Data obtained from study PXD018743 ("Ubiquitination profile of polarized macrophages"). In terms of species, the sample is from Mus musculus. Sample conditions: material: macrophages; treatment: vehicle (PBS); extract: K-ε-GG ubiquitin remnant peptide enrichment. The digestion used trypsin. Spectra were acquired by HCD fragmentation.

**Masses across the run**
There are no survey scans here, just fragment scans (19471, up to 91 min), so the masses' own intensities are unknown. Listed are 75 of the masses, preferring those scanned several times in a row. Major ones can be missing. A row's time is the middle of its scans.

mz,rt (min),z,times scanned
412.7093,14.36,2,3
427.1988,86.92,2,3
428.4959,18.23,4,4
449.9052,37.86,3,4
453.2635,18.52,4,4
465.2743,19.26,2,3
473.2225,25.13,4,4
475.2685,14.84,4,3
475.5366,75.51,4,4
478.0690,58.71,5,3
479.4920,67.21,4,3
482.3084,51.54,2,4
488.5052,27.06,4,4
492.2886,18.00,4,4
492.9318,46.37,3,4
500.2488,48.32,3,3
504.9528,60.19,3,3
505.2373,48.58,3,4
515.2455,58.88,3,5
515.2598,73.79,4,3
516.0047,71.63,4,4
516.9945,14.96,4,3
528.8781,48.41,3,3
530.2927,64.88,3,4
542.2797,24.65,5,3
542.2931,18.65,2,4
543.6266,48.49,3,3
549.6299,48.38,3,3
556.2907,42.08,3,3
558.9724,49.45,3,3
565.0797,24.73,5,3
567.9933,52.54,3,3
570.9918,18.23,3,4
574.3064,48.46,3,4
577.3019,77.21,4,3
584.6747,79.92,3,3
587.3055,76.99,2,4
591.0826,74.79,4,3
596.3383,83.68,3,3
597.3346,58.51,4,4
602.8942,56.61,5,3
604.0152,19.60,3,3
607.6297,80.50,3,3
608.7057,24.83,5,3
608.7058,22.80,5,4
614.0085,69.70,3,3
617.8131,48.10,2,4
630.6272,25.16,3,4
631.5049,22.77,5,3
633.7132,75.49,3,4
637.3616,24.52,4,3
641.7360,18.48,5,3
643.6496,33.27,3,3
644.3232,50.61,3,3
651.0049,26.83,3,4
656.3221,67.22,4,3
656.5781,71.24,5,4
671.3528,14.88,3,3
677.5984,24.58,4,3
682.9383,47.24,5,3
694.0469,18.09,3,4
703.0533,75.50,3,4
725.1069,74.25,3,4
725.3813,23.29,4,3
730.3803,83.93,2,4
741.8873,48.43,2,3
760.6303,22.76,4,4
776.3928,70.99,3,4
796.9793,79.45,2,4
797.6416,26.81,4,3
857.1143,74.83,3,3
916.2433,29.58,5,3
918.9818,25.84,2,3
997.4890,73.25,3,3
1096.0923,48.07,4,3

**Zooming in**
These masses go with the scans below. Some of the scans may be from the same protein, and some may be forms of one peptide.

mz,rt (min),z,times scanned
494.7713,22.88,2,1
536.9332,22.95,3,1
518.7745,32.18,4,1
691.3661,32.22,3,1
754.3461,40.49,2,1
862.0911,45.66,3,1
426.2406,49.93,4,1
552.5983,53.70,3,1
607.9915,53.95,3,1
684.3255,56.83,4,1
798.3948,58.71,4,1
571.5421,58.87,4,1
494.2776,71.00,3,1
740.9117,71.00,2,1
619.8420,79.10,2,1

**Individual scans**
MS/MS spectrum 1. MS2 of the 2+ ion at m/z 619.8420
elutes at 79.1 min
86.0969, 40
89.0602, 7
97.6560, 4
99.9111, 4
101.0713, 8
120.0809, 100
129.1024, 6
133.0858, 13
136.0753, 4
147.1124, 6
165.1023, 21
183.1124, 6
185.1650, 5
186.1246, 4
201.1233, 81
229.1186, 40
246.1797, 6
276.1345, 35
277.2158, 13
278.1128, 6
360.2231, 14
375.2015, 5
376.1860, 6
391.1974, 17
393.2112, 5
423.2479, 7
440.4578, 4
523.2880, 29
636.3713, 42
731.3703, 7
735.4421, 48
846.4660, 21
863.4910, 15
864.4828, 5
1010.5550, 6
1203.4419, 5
Possible peptides:
1. DLFQVIYNVK - 99%
Annotation: 147.11 y(1), 246.18 y(2), 360.22 y(3), 523.29 y(4), 636.37 y(5), 735.44 y(6), 863.49 y(7), 1010.56 y(8), 229.12 b(2), 376.19 b(3), 129.10 y(1)-H2O, 846.47 y(7)-NH3, 201.12 a(2), 276.13 int FQ, 278.11 int YN, 375.20 int FQV, 391.20 int IYN, 86.10 Imm-L/I, 101.07 Imm-Q, 120.08 Imm-F, 136.08 Imm-Y

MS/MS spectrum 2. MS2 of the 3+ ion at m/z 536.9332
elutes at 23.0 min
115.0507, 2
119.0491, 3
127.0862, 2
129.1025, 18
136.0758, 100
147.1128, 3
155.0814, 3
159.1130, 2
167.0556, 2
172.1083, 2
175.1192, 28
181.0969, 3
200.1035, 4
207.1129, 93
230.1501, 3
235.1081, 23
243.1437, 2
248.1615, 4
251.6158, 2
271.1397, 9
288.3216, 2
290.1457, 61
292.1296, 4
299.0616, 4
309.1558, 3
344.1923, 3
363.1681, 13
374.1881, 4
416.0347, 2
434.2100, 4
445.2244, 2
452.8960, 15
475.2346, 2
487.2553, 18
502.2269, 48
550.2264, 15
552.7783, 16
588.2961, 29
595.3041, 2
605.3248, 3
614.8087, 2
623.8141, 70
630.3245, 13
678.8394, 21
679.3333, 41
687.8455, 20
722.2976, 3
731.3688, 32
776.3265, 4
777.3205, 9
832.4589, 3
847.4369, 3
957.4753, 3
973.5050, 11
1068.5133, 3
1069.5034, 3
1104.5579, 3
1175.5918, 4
Possible peptides:
1. AYQAAMK[GG]TKPDDR - 99%
Annotation: 175.12 y(1), 290.15 y(2), 502.23 y(4), 251.62 y(4) 2+, 630.32 y(5), 731.37 y(6), 973.51 y(7), 487.26 y(7) 2+, 1104.56 y(8), 552.78 y(8) 2+, 1175.59 y(9), 588.30 y(9) 2+, 623.81 y(10) 2+, 687.85 y(11) 2+, 235.11 b(2), 363.17 b(3), 434.21 b(4), 614.81 y(10)-H2O 2+, 678.84 y(11)-H2O 2+, 679.33 y(11)-NH3 2+, 207.11 a(2), 172.11 int QA-CO, 200.10 int QA, 230.15 int TK, 271.14 int QAA, 292.13 int YQ, 344.19 int K[GG]T, 374.19 int MK[GG], 445.22 int AMK[GG], 475.23 int MK[GG]T, 136.08 Imm-Y

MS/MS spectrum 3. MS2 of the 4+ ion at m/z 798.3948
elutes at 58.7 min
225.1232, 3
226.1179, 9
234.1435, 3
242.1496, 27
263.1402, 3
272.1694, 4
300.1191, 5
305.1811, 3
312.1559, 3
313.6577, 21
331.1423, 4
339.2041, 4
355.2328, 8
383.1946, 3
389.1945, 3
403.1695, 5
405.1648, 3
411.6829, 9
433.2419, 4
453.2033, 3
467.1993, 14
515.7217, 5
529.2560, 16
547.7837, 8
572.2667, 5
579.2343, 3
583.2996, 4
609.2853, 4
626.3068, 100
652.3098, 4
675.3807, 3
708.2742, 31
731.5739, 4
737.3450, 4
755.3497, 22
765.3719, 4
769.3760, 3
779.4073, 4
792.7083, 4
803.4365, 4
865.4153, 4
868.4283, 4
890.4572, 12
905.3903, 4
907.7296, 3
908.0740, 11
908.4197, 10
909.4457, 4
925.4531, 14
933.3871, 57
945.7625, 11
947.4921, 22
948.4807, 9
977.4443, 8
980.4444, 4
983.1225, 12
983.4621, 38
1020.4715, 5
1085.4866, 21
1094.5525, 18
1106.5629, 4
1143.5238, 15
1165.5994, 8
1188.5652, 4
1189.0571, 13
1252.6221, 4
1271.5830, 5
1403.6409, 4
Possible peptides:
1. TSESLALIGVDHSLQQDGSSAFGSQK[GG]QASK - 90%
Annotation: 234.14 y(2), 305.18 y(3), 433.24 y(4), 675.38 y(5), 803.44 y(6), 890.46 y(7), 947.49 y(8), 1094.55 y(9), 547.78 y(9) 2+, 1165.60 y(10), 583.30 y(10) 2+, 1252.62 y(11), 1188.57 y(22) 2+, 792.71 y(22) 3+, 405.16 b(4), 300.12 b(3)-H2O

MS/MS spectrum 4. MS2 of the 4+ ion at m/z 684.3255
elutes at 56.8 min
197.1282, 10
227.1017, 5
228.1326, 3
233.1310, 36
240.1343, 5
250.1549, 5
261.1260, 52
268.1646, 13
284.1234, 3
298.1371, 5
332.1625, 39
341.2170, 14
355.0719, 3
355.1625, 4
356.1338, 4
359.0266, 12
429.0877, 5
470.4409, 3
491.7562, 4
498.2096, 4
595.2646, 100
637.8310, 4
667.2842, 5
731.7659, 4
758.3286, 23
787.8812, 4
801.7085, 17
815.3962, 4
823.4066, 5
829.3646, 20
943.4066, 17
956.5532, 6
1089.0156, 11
Possible peptides:
1. M[Oxidation]LAPEGALNIHEK[GG]AWNAYPYC[Carbamidomethyl]R - 90%
Annotation: 498.21 y(3), 595.26 y(4), 298.14 y(4) 2+, 758.33 y(5), 829.36 y(6), 943.41 y(7), 1089.02 y(17) 2+, 801.71 y(19) 3+, 261.13 b(2), 332.16 b(3), 197.13 b(2)-CH4SO, 268.16 b(3)-CH4SO, 233.13 a(2), 227.10 int PE, 228.13 int LN, 284.12 int PEG, 341.22 int LNI, 355.16 int APEG

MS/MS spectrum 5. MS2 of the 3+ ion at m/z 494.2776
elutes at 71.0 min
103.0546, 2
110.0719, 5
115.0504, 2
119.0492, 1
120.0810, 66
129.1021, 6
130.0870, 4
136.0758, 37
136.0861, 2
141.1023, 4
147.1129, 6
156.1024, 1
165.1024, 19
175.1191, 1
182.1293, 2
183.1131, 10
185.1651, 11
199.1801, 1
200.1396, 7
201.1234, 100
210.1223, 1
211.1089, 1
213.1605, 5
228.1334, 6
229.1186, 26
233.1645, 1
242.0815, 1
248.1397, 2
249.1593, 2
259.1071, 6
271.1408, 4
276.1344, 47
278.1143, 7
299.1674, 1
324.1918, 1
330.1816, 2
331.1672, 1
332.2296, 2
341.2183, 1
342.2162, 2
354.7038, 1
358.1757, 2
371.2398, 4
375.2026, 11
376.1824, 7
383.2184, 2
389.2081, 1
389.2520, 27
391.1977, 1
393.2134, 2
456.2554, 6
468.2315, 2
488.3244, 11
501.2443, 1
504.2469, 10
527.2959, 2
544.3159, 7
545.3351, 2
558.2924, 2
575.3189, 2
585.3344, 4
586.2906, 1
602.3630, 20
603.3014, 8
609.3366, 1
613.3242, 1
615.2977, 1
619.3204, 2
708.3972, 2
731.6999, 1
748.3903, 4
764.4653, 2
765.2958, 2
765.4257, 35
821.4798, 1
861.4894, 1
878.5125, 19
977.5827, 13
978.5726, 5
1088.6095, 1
Against scan 1, the neutral mass is about 242.14 Da heavier. Recurring here: scan 1's b(2), b(3) and y(1). Shifted by that mass: scan 1's y(2) to 488.32 (y(3) here), y(3) to 602.36 (y(4) here), y(4) to 765.43 (y(5) here), y(5) to 878.51 (y(6) here), y(6) to 977.58 (y(7) here).
Possible peptides:
1. DLFQVIYNVK[GG]K - 99%
Annotation: 147.11 y(1), 389.25 y(2), 488.32 y(3), 602.36 y(4), 765.43 y(5), 383.22 y(5) 2+, 878.51 y(6), 977.58 y(7), 229.12 b(2), 376.18 b(3), 504.25 b(4), 129.10 y(1)-H2O, 130.09 y(1)-NH3, 371.24 y(2)-H2O, 585.33 y(4)-NH3, 861.49 y(6)-NH3, 1088.61 y(8)-NH3, 211.11 b(2)-H2O, 358.18 b(3)-H2O, 586.29 b(5)-NH3, 201.12 a(2), 185.17 int VI-CO, 200.14 int QV-CO, 213.16 int VI, 228.13 int QV, 248.14 int FQ-CO, 276.13 int FQ, 278.11 int YN, 341.22 int QVI, 342.22 int VK[GG], 375.20 int FQV, 391.20 int IYN, 456.26 int NVK[GG], 619.32 int YNVK[GG], 120.08 Imm-F, 136.08 Imm-Y

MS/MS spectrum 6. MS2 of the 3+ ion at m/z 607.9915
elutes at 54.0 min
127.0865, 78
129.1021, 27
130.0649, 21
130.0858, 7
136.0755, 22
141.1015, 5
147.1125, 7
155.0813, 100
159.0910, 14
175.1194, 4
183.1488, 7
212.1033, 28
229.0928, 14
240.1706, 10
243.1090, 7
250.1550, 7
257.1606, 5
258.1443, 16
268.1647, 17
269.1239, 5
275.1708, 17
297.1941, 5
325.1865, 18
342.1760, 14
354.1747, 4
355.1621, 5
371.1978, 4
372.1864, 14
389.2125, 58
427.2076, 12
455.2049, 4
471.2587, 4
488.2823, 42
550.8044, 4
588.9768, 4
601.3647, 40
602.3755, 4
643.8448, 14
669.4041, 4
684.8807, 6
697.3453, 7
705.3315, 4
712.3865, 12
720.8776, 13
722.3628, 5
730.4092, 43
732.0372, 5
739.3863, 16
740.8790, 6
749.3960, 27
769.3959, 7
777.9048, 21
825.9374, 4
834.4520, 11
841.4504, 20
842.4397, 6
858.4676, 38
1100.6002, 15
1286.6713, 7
Possible peptides:
1. GPLGPNWK[GG]QELVNQK - 99%
Annotation: 147.11 y(1), 275.17 y(2), 389.21 y(3), 488.28 y(4), 601.36 y(5), 730.41 y(6), 858.47 y(7), 1100.60 y(8), 550.80 y(8) 2+, 1286.67 y(9), 643.84 y(9) 2+, 749.40 y(11) 2+, 777.90 y(12) 2+, 834.45 y(13) 2+, 155.08 b(2), 268.16 b(3), 325.19 b(4), 722.36 b(7), 129.10 y(1)-H2O, 130.09 y(1)-NH3, 257.16 y(2)-H2O, 258.14 y(2)-NH3, 372.19 y(3)-NH3, 471.26 y(4)-NH3, 740.88 y(11)-NH3 2+, 769.40 y(12)-NH3 2+, 825.94 y(13)-NH3 2+, 250.16 b(3)-H2O, 705.33 b(7)-NH3, 127.09 a(2), 240.17 a(3), 297.19 a(4), 212.10 int PN, 243.11 int NQ, 269.12 int GPN, 342.18 int VNQ, 455.20 int GPNW, 159.09 Imm-W

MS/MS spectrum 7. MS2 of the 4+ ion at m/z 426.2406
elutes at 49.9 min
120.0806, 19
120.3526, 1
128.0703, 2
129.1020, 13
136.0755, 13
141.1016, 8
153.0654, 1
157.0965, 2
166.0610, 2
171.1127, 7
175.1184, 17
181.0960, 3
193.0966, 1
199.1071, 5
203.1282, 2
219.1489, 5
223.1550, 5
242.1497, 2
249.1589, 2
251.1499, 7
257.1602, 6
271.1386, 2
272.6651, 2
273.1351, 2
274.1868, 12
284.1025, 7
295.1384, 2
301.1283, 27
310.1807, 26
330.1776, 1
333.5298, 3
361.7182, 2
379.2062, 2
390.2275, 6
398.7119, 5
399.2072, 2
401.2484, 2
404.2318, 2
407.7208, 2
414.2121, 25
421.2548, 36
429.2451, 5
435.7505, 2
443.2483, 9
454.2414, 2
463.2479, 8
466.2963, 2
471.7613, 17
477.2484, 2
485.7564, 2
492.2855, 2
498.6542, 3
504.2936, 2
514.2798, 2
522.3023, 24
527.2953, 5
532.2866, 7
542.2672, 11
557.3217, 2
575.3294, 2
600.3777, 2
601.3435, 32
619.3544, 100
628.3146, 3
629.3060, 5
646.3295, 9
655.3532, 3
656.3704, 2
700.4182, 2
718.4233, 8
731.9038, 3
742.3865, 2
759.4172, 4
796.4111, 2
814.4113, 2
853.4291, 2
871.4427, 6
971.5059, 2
Possible peptides:
1. IYHLQSK[GG]VPTFVR - 99%
Annotation: 175.12 y(1), 274.19 y(2), 421.25 y(3), 522.30 y(4), 619.35 y(5), 310.18 y(5) 2+, 718.42 y(6), 414.21 b(3), 527.30 b(4), 655.35 b(5), 742.39 b(6), 257.16 y(2)-NH3, 404.23 y(3)-NH3, 504.29 y(4)-H2O, 601.34 y(5)-H2O, 700.42 y(6)-H2O, 249.16 a(2), 171.11 int PT-CO, 181.10 int PT-H2O, 199.11 int PT, 223.16 int HL-CO, 242.15 int LQ, 251.15 int HL, 273.14 int YH-CO, 301.13 int YH, 330.18 int SK[GG], 379.21 int HLQ, 429.25 int SK[GG]V, 542.27 int YHLQ, 120.08 Imm-F, 136.08 Imm-Y

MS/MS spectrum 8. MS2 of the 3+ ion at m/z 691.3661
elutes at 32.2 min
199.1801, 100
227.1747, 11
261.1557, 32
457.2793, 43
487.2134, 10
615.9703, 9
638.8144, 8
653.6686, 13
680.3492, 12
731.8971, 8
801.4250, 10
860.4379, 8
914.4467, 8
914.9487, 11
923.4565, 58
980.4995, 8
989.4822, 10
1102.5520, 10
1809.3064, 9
Possible peptides:
1. IIDEK[GG]TGVIEHEHPVNK - 99%
Annotation: 261.16 y(2), 457.28 y(4), 860.44 y(7), 989.48 y(8), 1102.55 y(9), 680.35 y(12) 2+, 801.43 y(13) 2+, 923.46 y(15) 2+, 615.97 y(15) 3+, 653.67 y(16) 3+, 227.17 b(2), 914.45 y(15)-H2O 2+, 914.95 y(15)-NH3 2+, 199.18 a(2), 487.21 int DEK[GG]

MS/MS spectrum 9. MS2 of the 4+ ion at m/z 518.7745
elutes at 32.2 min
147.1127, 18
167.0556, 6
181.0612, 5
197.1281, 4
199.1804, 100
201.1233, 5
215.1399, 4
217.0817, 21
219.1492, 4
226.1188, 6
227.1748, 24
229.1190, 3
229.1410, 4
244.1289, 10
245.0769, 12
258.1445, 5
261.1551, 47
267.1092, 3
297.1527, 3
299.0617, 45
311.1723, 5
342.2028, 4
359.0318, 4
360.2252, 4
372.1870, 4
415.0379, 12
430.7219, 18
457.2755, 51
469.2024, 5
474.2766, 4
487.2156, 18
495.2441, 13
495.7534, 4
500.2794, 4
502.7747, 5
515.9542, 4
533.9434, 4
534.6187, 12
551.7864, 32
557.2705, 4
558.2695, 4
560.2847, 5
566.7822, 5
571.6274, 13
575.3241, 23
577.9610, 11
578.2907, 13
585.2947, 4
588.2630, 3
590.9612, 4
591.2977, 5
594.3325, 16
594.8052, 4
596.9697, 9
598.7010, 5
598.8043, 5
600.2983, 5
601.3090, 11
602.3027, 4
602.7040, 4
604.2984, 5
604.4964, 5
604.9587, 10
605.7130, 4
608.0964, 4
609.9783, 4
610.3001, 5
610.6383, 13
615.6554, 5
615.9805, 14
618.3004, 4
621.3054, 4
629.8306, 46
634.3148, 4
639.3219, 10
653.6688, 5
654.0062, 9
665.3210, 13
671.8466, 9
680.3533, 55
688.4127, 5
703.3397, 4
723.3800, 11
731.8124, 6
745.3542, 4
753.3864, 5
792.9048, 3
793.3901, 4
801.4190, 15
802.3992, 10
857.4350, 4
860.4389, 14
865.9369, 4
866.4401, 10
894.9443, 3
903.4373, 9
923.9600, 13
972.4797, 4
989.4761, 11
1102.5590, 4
Same neutral mass as scan 8, at another charge and at about the same time. The peaks in common include that scan's y(4), y(7), y(8), y(9), y(12) 2+, y(13) 2+, y(15) 3+ and y(16) 3+.
Possible peptides:
1. IIDEK[GG]TGVIEHEHPVNK - 99%
Annotation: 147.11 y(1), 261.16 y(2), 360.23 y(3), 457.28 y(4), 229.14 y(4) 2+, 594.33 y(5), 723.38 y(6), 860.44 y(7), 430.72 y(7) 2+, 989.48 y(8), 495.24 y(8) 2+, 1102.56 y(9), 551.79 y(9) 2+, 601.31 y(10) 2+, 629.83 y(11) 2+, 680.35 y(12) 2+, 801.42 y(13) 2+, 534.62 y(13) 3+, 865.94 y(14) 2+, 615.98 y(15) 3+, 653.67 y(16) 3+, 227.17 b(2), 342.20 b(3), 571.63 b(14) 3+, 244.13 y(2)-NH3, 671.85 y(12)-NH3 2+, 792.90 y(13)-NH3 2+, 857.44 y(14)-NH3 2+, 199.18 a(2), 197.13 int PV, 201.12 int ID-CO, 217.08 int DE-CO, 229.12 int ID, 245.08 int DE, 258.14 int TGV, 267.11 int EH, 311.17 int PVN, 372.19 int EK[GG], 469.20 int DEK[GG]-H2O, 487.22 int DEK[GG], 500.28 int K[GG]TGV, 588.26 int DEK[GG]T, 600.30 int IDEK[GG], 654.01 y(16) 3+ iso1

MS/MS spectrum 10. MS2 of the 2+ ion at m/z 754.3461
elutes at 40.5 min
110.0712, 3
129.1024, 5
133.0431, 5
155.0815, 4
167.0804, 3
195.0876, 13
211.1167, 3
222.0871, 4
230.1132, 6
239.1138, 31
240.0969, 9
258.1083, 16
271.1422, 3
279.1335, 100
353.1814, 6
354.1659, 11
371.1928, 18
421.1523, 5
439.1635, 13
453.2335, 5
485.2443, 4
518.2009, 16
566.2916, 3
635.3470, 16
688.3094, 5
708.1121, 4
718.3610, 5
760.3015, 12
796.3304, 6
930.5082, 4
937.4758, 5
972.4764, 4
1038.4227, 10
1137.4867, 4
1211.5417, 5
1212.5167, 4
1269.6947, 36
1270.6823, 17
Possible peptides:
1. QELVNQK[GG]DC[Carbamidomethyl]PY - 99%
Annotation: 279.13 y(2), 439.16 y(3), 796.33 y(5), 1038.42 y(7), 1137.49 y(8), 258.11 b(2), 371.19 b(3), 421.15 y(3)-H2O, 240.10 b(2)-H2O, 353.18 b(3)-H2O, 354.17 b(3)-NH3, 453.23 b(4)-NH3, 566.29 b(5)-H2O, 937.48 b(7)-NH3, 1211.54 b(9)-H2O, 1212.52 b(9)-NH3, 230.11 a(2), 485.24 int NQK[GG], 518.20 int K[GG]DC[Carbamidomethyl], 133.04 Imm-C(cam)

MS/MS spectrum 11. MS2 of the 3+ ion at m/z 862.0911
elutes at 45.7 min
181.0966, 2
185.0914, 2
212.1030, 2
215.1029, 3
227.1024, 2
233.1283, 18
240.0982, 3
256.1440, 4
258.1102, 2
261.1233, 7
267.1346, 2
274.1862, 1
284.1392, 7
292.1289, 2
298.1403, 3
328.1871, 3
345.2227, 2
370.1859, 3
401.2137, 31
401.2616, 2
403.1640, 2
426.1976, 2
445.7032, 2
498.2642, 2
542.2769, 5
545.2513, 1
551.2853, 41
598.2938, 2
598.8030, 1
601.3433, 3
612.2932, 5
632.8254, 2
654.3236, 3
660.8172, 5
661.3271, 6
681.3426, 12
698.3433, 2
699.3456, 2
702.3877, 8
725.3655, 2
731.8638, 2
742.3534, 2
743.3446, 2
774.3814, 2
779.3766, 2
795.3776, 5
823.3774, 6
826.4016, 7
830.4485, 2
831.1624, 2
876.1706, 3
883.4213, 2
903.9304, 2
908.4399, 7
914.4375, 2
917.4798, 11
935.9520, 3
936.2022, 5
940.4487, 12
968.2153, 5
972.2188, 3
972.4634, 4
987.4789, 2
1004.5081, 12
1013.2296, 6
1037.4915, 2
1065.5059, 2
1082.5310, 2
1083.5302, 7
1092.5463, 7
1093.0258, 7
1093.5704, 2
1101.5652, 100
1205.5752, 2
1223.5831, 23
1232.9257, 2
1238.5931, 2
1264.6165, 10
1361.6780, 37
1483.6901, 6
Possible peptides:
1. TGK[GG]PEAQGGPWPYPSSQTQQAVR - 99%
Annotation: 274.19 y(2), 345.22 y(3), 601.34 y(5), 702.39 y(6), 830.45 y(7), 917.48 y(8), 1004.51 y(9), 1101.57 y(10), 551.29 y(10) 2+, 1264.62 y(11), 632.83 y(11) 2+, 1361.68 y(12), 681.34 y(12) 2+, 774.38 y(13) 2+, 401.21 b(3), 498.26 b(4), 698.34 b(6), 826.40 b(7), 883.42 b(8), 940.45 b(9), 1037.49 b(10), 1223.58 b(11), 612.29 b(11) 2+, 660.82 b(12) 2+, 1483.69 b(13), 742.35 b(13) 2+, 1205.58 b(22) 2+, 987.48 y(9)-NH3, 542.28 y(10)-H2O 2+, 1083.53 y(20)-H2O 2+, 185.09 int PS, 212.10 int GGP, 227.10 int PE, 233.13 int PY-CO, 256.14 int PW-CO, 261.12 int PY, 284.14 int PW, 298.14 int PEA, 426.20 int PEAQ

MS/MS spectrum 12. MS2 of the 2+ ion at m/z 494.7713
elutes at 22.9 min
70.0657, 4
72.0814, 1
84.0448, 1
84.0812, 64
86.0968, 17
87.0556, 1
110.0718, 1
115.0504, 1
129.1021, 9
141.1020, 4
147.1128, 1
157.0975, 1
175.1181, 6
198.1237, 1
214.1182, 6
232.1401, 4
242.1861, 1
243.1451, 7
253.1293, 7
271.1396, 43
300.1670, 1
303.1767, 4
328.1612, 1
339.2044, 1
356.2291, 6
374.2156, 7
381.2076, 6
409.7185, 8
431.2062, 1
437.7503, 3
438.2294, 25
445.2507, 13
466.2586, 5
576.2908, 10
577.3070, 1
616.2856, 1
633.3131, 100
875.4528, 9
Possible peptides:
1. LK[GG]GMAAAGR - 99%
Annotation: 175.12 y(1), 232.14 y(2), 303.18 y(3), 374.22 y(4), 445.25 y(5), 576.29 y(6), 633.31 y(7), 875.45 y(8), 438.23 y(8) 2+, 356.23 b(2), 616.29 y(7)-NH3, 339.20 b(2)-NH3, 214.12 int AAA, 271.14 int AAAG, 300.17 int K[GG]G, 431.21 int K[GG]GM, 86.10 Imm-L/I

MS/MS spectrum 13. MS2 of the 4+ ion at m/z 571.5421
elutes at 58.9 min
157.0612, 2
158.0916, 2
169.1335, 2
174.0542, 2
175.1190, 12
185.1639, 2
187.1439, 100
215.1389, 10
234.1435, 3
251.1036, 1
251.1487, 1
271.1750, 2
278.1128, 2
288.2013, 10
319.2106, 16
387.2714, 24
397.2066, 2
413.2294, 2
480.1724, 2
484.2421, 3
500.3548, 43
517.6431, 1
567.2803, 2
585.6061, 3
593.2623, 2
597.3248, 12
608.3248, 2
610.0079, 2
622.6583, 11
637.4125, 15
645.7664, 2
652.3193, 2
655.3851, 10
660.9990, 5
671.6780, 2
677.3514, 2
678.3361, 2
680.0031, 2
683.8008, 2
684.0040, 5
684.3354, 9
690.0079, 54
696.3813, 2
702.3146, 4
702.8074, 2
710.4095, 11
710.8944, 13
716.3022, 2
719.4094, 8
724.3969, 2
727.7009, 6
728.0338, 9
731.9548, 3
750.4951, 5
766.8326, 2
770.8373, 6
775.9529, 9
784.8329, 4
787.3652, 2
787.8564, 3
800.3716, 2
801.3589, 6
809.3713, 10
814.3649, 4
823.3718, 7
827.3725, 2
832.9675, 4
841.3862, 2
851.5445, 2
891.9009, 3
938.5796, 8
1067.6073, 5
Possible peptides: unknown

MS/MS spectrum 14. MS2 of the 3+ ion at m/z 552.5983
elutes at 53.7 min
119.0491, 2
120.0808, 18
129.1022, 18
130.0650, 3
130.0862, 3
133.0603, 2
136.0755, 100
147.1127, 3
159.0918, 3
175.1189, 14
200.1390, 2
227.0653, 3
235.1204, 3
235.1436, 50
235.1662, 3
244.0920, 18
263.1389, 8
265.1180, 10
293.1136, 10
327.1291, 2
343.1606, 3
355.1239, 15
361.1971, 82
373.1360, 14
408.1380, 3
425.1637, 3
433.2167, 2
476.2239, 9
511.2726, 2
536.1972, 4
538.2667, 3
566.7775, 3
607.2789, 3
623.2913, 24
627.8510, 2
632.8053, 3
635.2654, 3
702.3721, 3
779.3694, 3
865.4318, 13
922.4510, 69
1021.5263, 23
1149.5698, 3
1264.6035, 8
Possible peptides:
1. VYEDQVGK[GG]FDWR - 99%
Annotation: 175.12 y(1), 361.20 y(2), 476.22 y(3), 623.29 y(4), 865.43 y(5), 433.22 y(5) 2+, 922.45 y(6), 1021.53 y(7), 1149.57 y(8), 1264.60 y(9), 632.81 y(9) 2+, 263.14 b(2), 635.27 b(5), 566.78 y(8)-NH3 2+, 235.14 a(2), 244.09 int DQ, 265.12 int YE-CO, 293.11 int YE, 343.16 int DQV, 355.12 int EDQ-H2O, 373.14 int EDQ, 408.14 int YED, 536.20 int YEDQ, 120.08 Imm-F, 136.08 Imm-Y, 159.09 Imm-W

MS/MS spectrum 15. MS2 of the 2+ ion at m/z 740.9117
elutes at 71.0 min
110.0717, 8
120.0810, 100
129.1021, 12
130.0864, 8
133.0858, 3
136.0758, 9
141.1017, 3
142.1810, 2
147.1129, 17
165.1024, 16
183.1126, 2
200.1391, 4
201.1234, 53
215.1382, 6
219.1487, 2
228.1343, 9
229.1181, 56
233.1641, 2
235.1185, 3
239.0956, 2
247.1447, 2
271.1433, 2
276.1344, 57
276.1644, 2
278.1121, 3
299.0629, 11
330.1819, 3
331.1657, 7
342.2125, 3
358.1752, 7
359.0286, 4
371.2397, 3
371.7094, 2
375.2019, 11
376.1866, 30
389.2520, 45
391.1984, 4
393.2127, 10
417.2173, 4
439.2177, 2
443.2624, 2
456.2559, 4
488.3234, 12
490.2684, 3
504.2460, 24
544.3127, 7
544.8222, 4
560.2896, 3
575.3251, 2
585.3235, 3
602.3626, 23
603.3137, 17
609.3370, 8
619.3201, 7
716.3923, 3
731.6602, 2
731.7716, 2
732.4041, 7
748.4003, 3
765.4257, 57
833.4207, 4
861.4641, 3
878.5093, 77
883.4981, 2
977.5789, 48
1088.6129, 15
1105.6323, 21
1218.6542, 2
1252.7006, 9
Same neutral mass as scan 5, at another charge and at about the same time. Recurring here: that scan's b(4), y(1), y(2), y(3), y(4), y(5), y(6) and y(7).
Possible peptides:
1. DLFQVIYNVK[GG]K - 99%
Annotation: 147.11 y(1), 389.25 y(2), 488.32 y(3), 602.36 y(4), 765.43 y(5), 878.51 y(6), 977.58 y(7), 1105.63 y(8), 1252.70 y(9), 229.12 b(2), 376.19 b(3), 504.25 b(4), 603.31 b(5), 716.39 b(6), 129.10 y(1)-H2O, 130.09 y(1)-NH3, 371.24 y(2)-H2O, 748.40 y(5)-NH3, 1088.61 y(8)-NH3, 358.18 b(3)-H2O, 201.12 a(2), 732.40 prec-NH3 2+, 200.14 int QV-CO, 228.13 int QV, 276.13 int FQ, 278.11 int YN, 342.21 int VK[GG], 375.20 int FQV, 391.20 int IYN, 456.26 int NVK[GG], 490.27 int VIYN, 619.32 int YNVK[GG], 120.08 Imm-F, 136.08 Imm-Y

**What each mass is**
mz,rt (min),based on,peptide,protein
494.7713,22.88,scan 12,LK[GG]GMAAAGR,Dab2
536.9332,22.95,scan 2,AYQAAMK[GG]TKPDDR,Ccnt1
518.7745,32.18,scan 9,IIDEK[GG]TGVIEHEHPVNK,Dab2
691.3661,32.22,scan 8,IIDEK[GG]TGVIEHEHPVNK,Dab2
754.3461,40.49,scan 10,QELVNQK[GG]DC[Carbamidomethyl]PY,Pitpna
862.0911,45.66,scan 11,TGK[GG]PEAQGGPWPYPSSQTQQAVR,Dab2
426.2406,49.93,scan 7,IYHLQSK[GG]VPTFVR,Pitpna
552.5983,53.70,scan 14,VYEDQVGK[GG]FDWR,Emc1
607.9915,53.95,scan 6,GPLGPNWK[GG]QELVNQK,Pitpna
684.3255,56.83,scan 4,M[Oxidation]LAPEGALNIHEK[GG]AWNAYPYC[Carbamidomethyl]R,Pitpna
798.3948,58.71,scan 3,TSESLALIGVDHSLQQDGSSAFGSQK[GG]QASK,Ccnt1
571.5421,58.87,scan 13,unassigned,-
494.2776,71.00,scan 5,DLFQVIYNVK[GG]K,Dab2
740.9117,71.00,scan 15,DLFQVIYNVK[GG]K,Dab2
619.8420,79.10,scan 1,DLFQVIYNVK,Dab2

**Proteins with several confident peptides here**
- Scans 1, 5, 8, 9, 11, 12 and 15: 5 peptides of Disabled homolog 2 (Dab2, P98078). These scans cover residues 76-84, 104-120, 164-174 and 354-376 of its 766 residues.
- Scans 2 and 3: 2 peptides of Cyclin-T1 (Ccnt1, Q9QWV9). These scans cover residues 260-272 and 351-380 of its 724 residues.
- Scans 4, 6, 7 and 10: 4 peptides of Phosphatidylinositol transfer protein alpha isoform (Pitpna, P53810). These scans cover residues 62-96 and 172-190 of its 271 residues.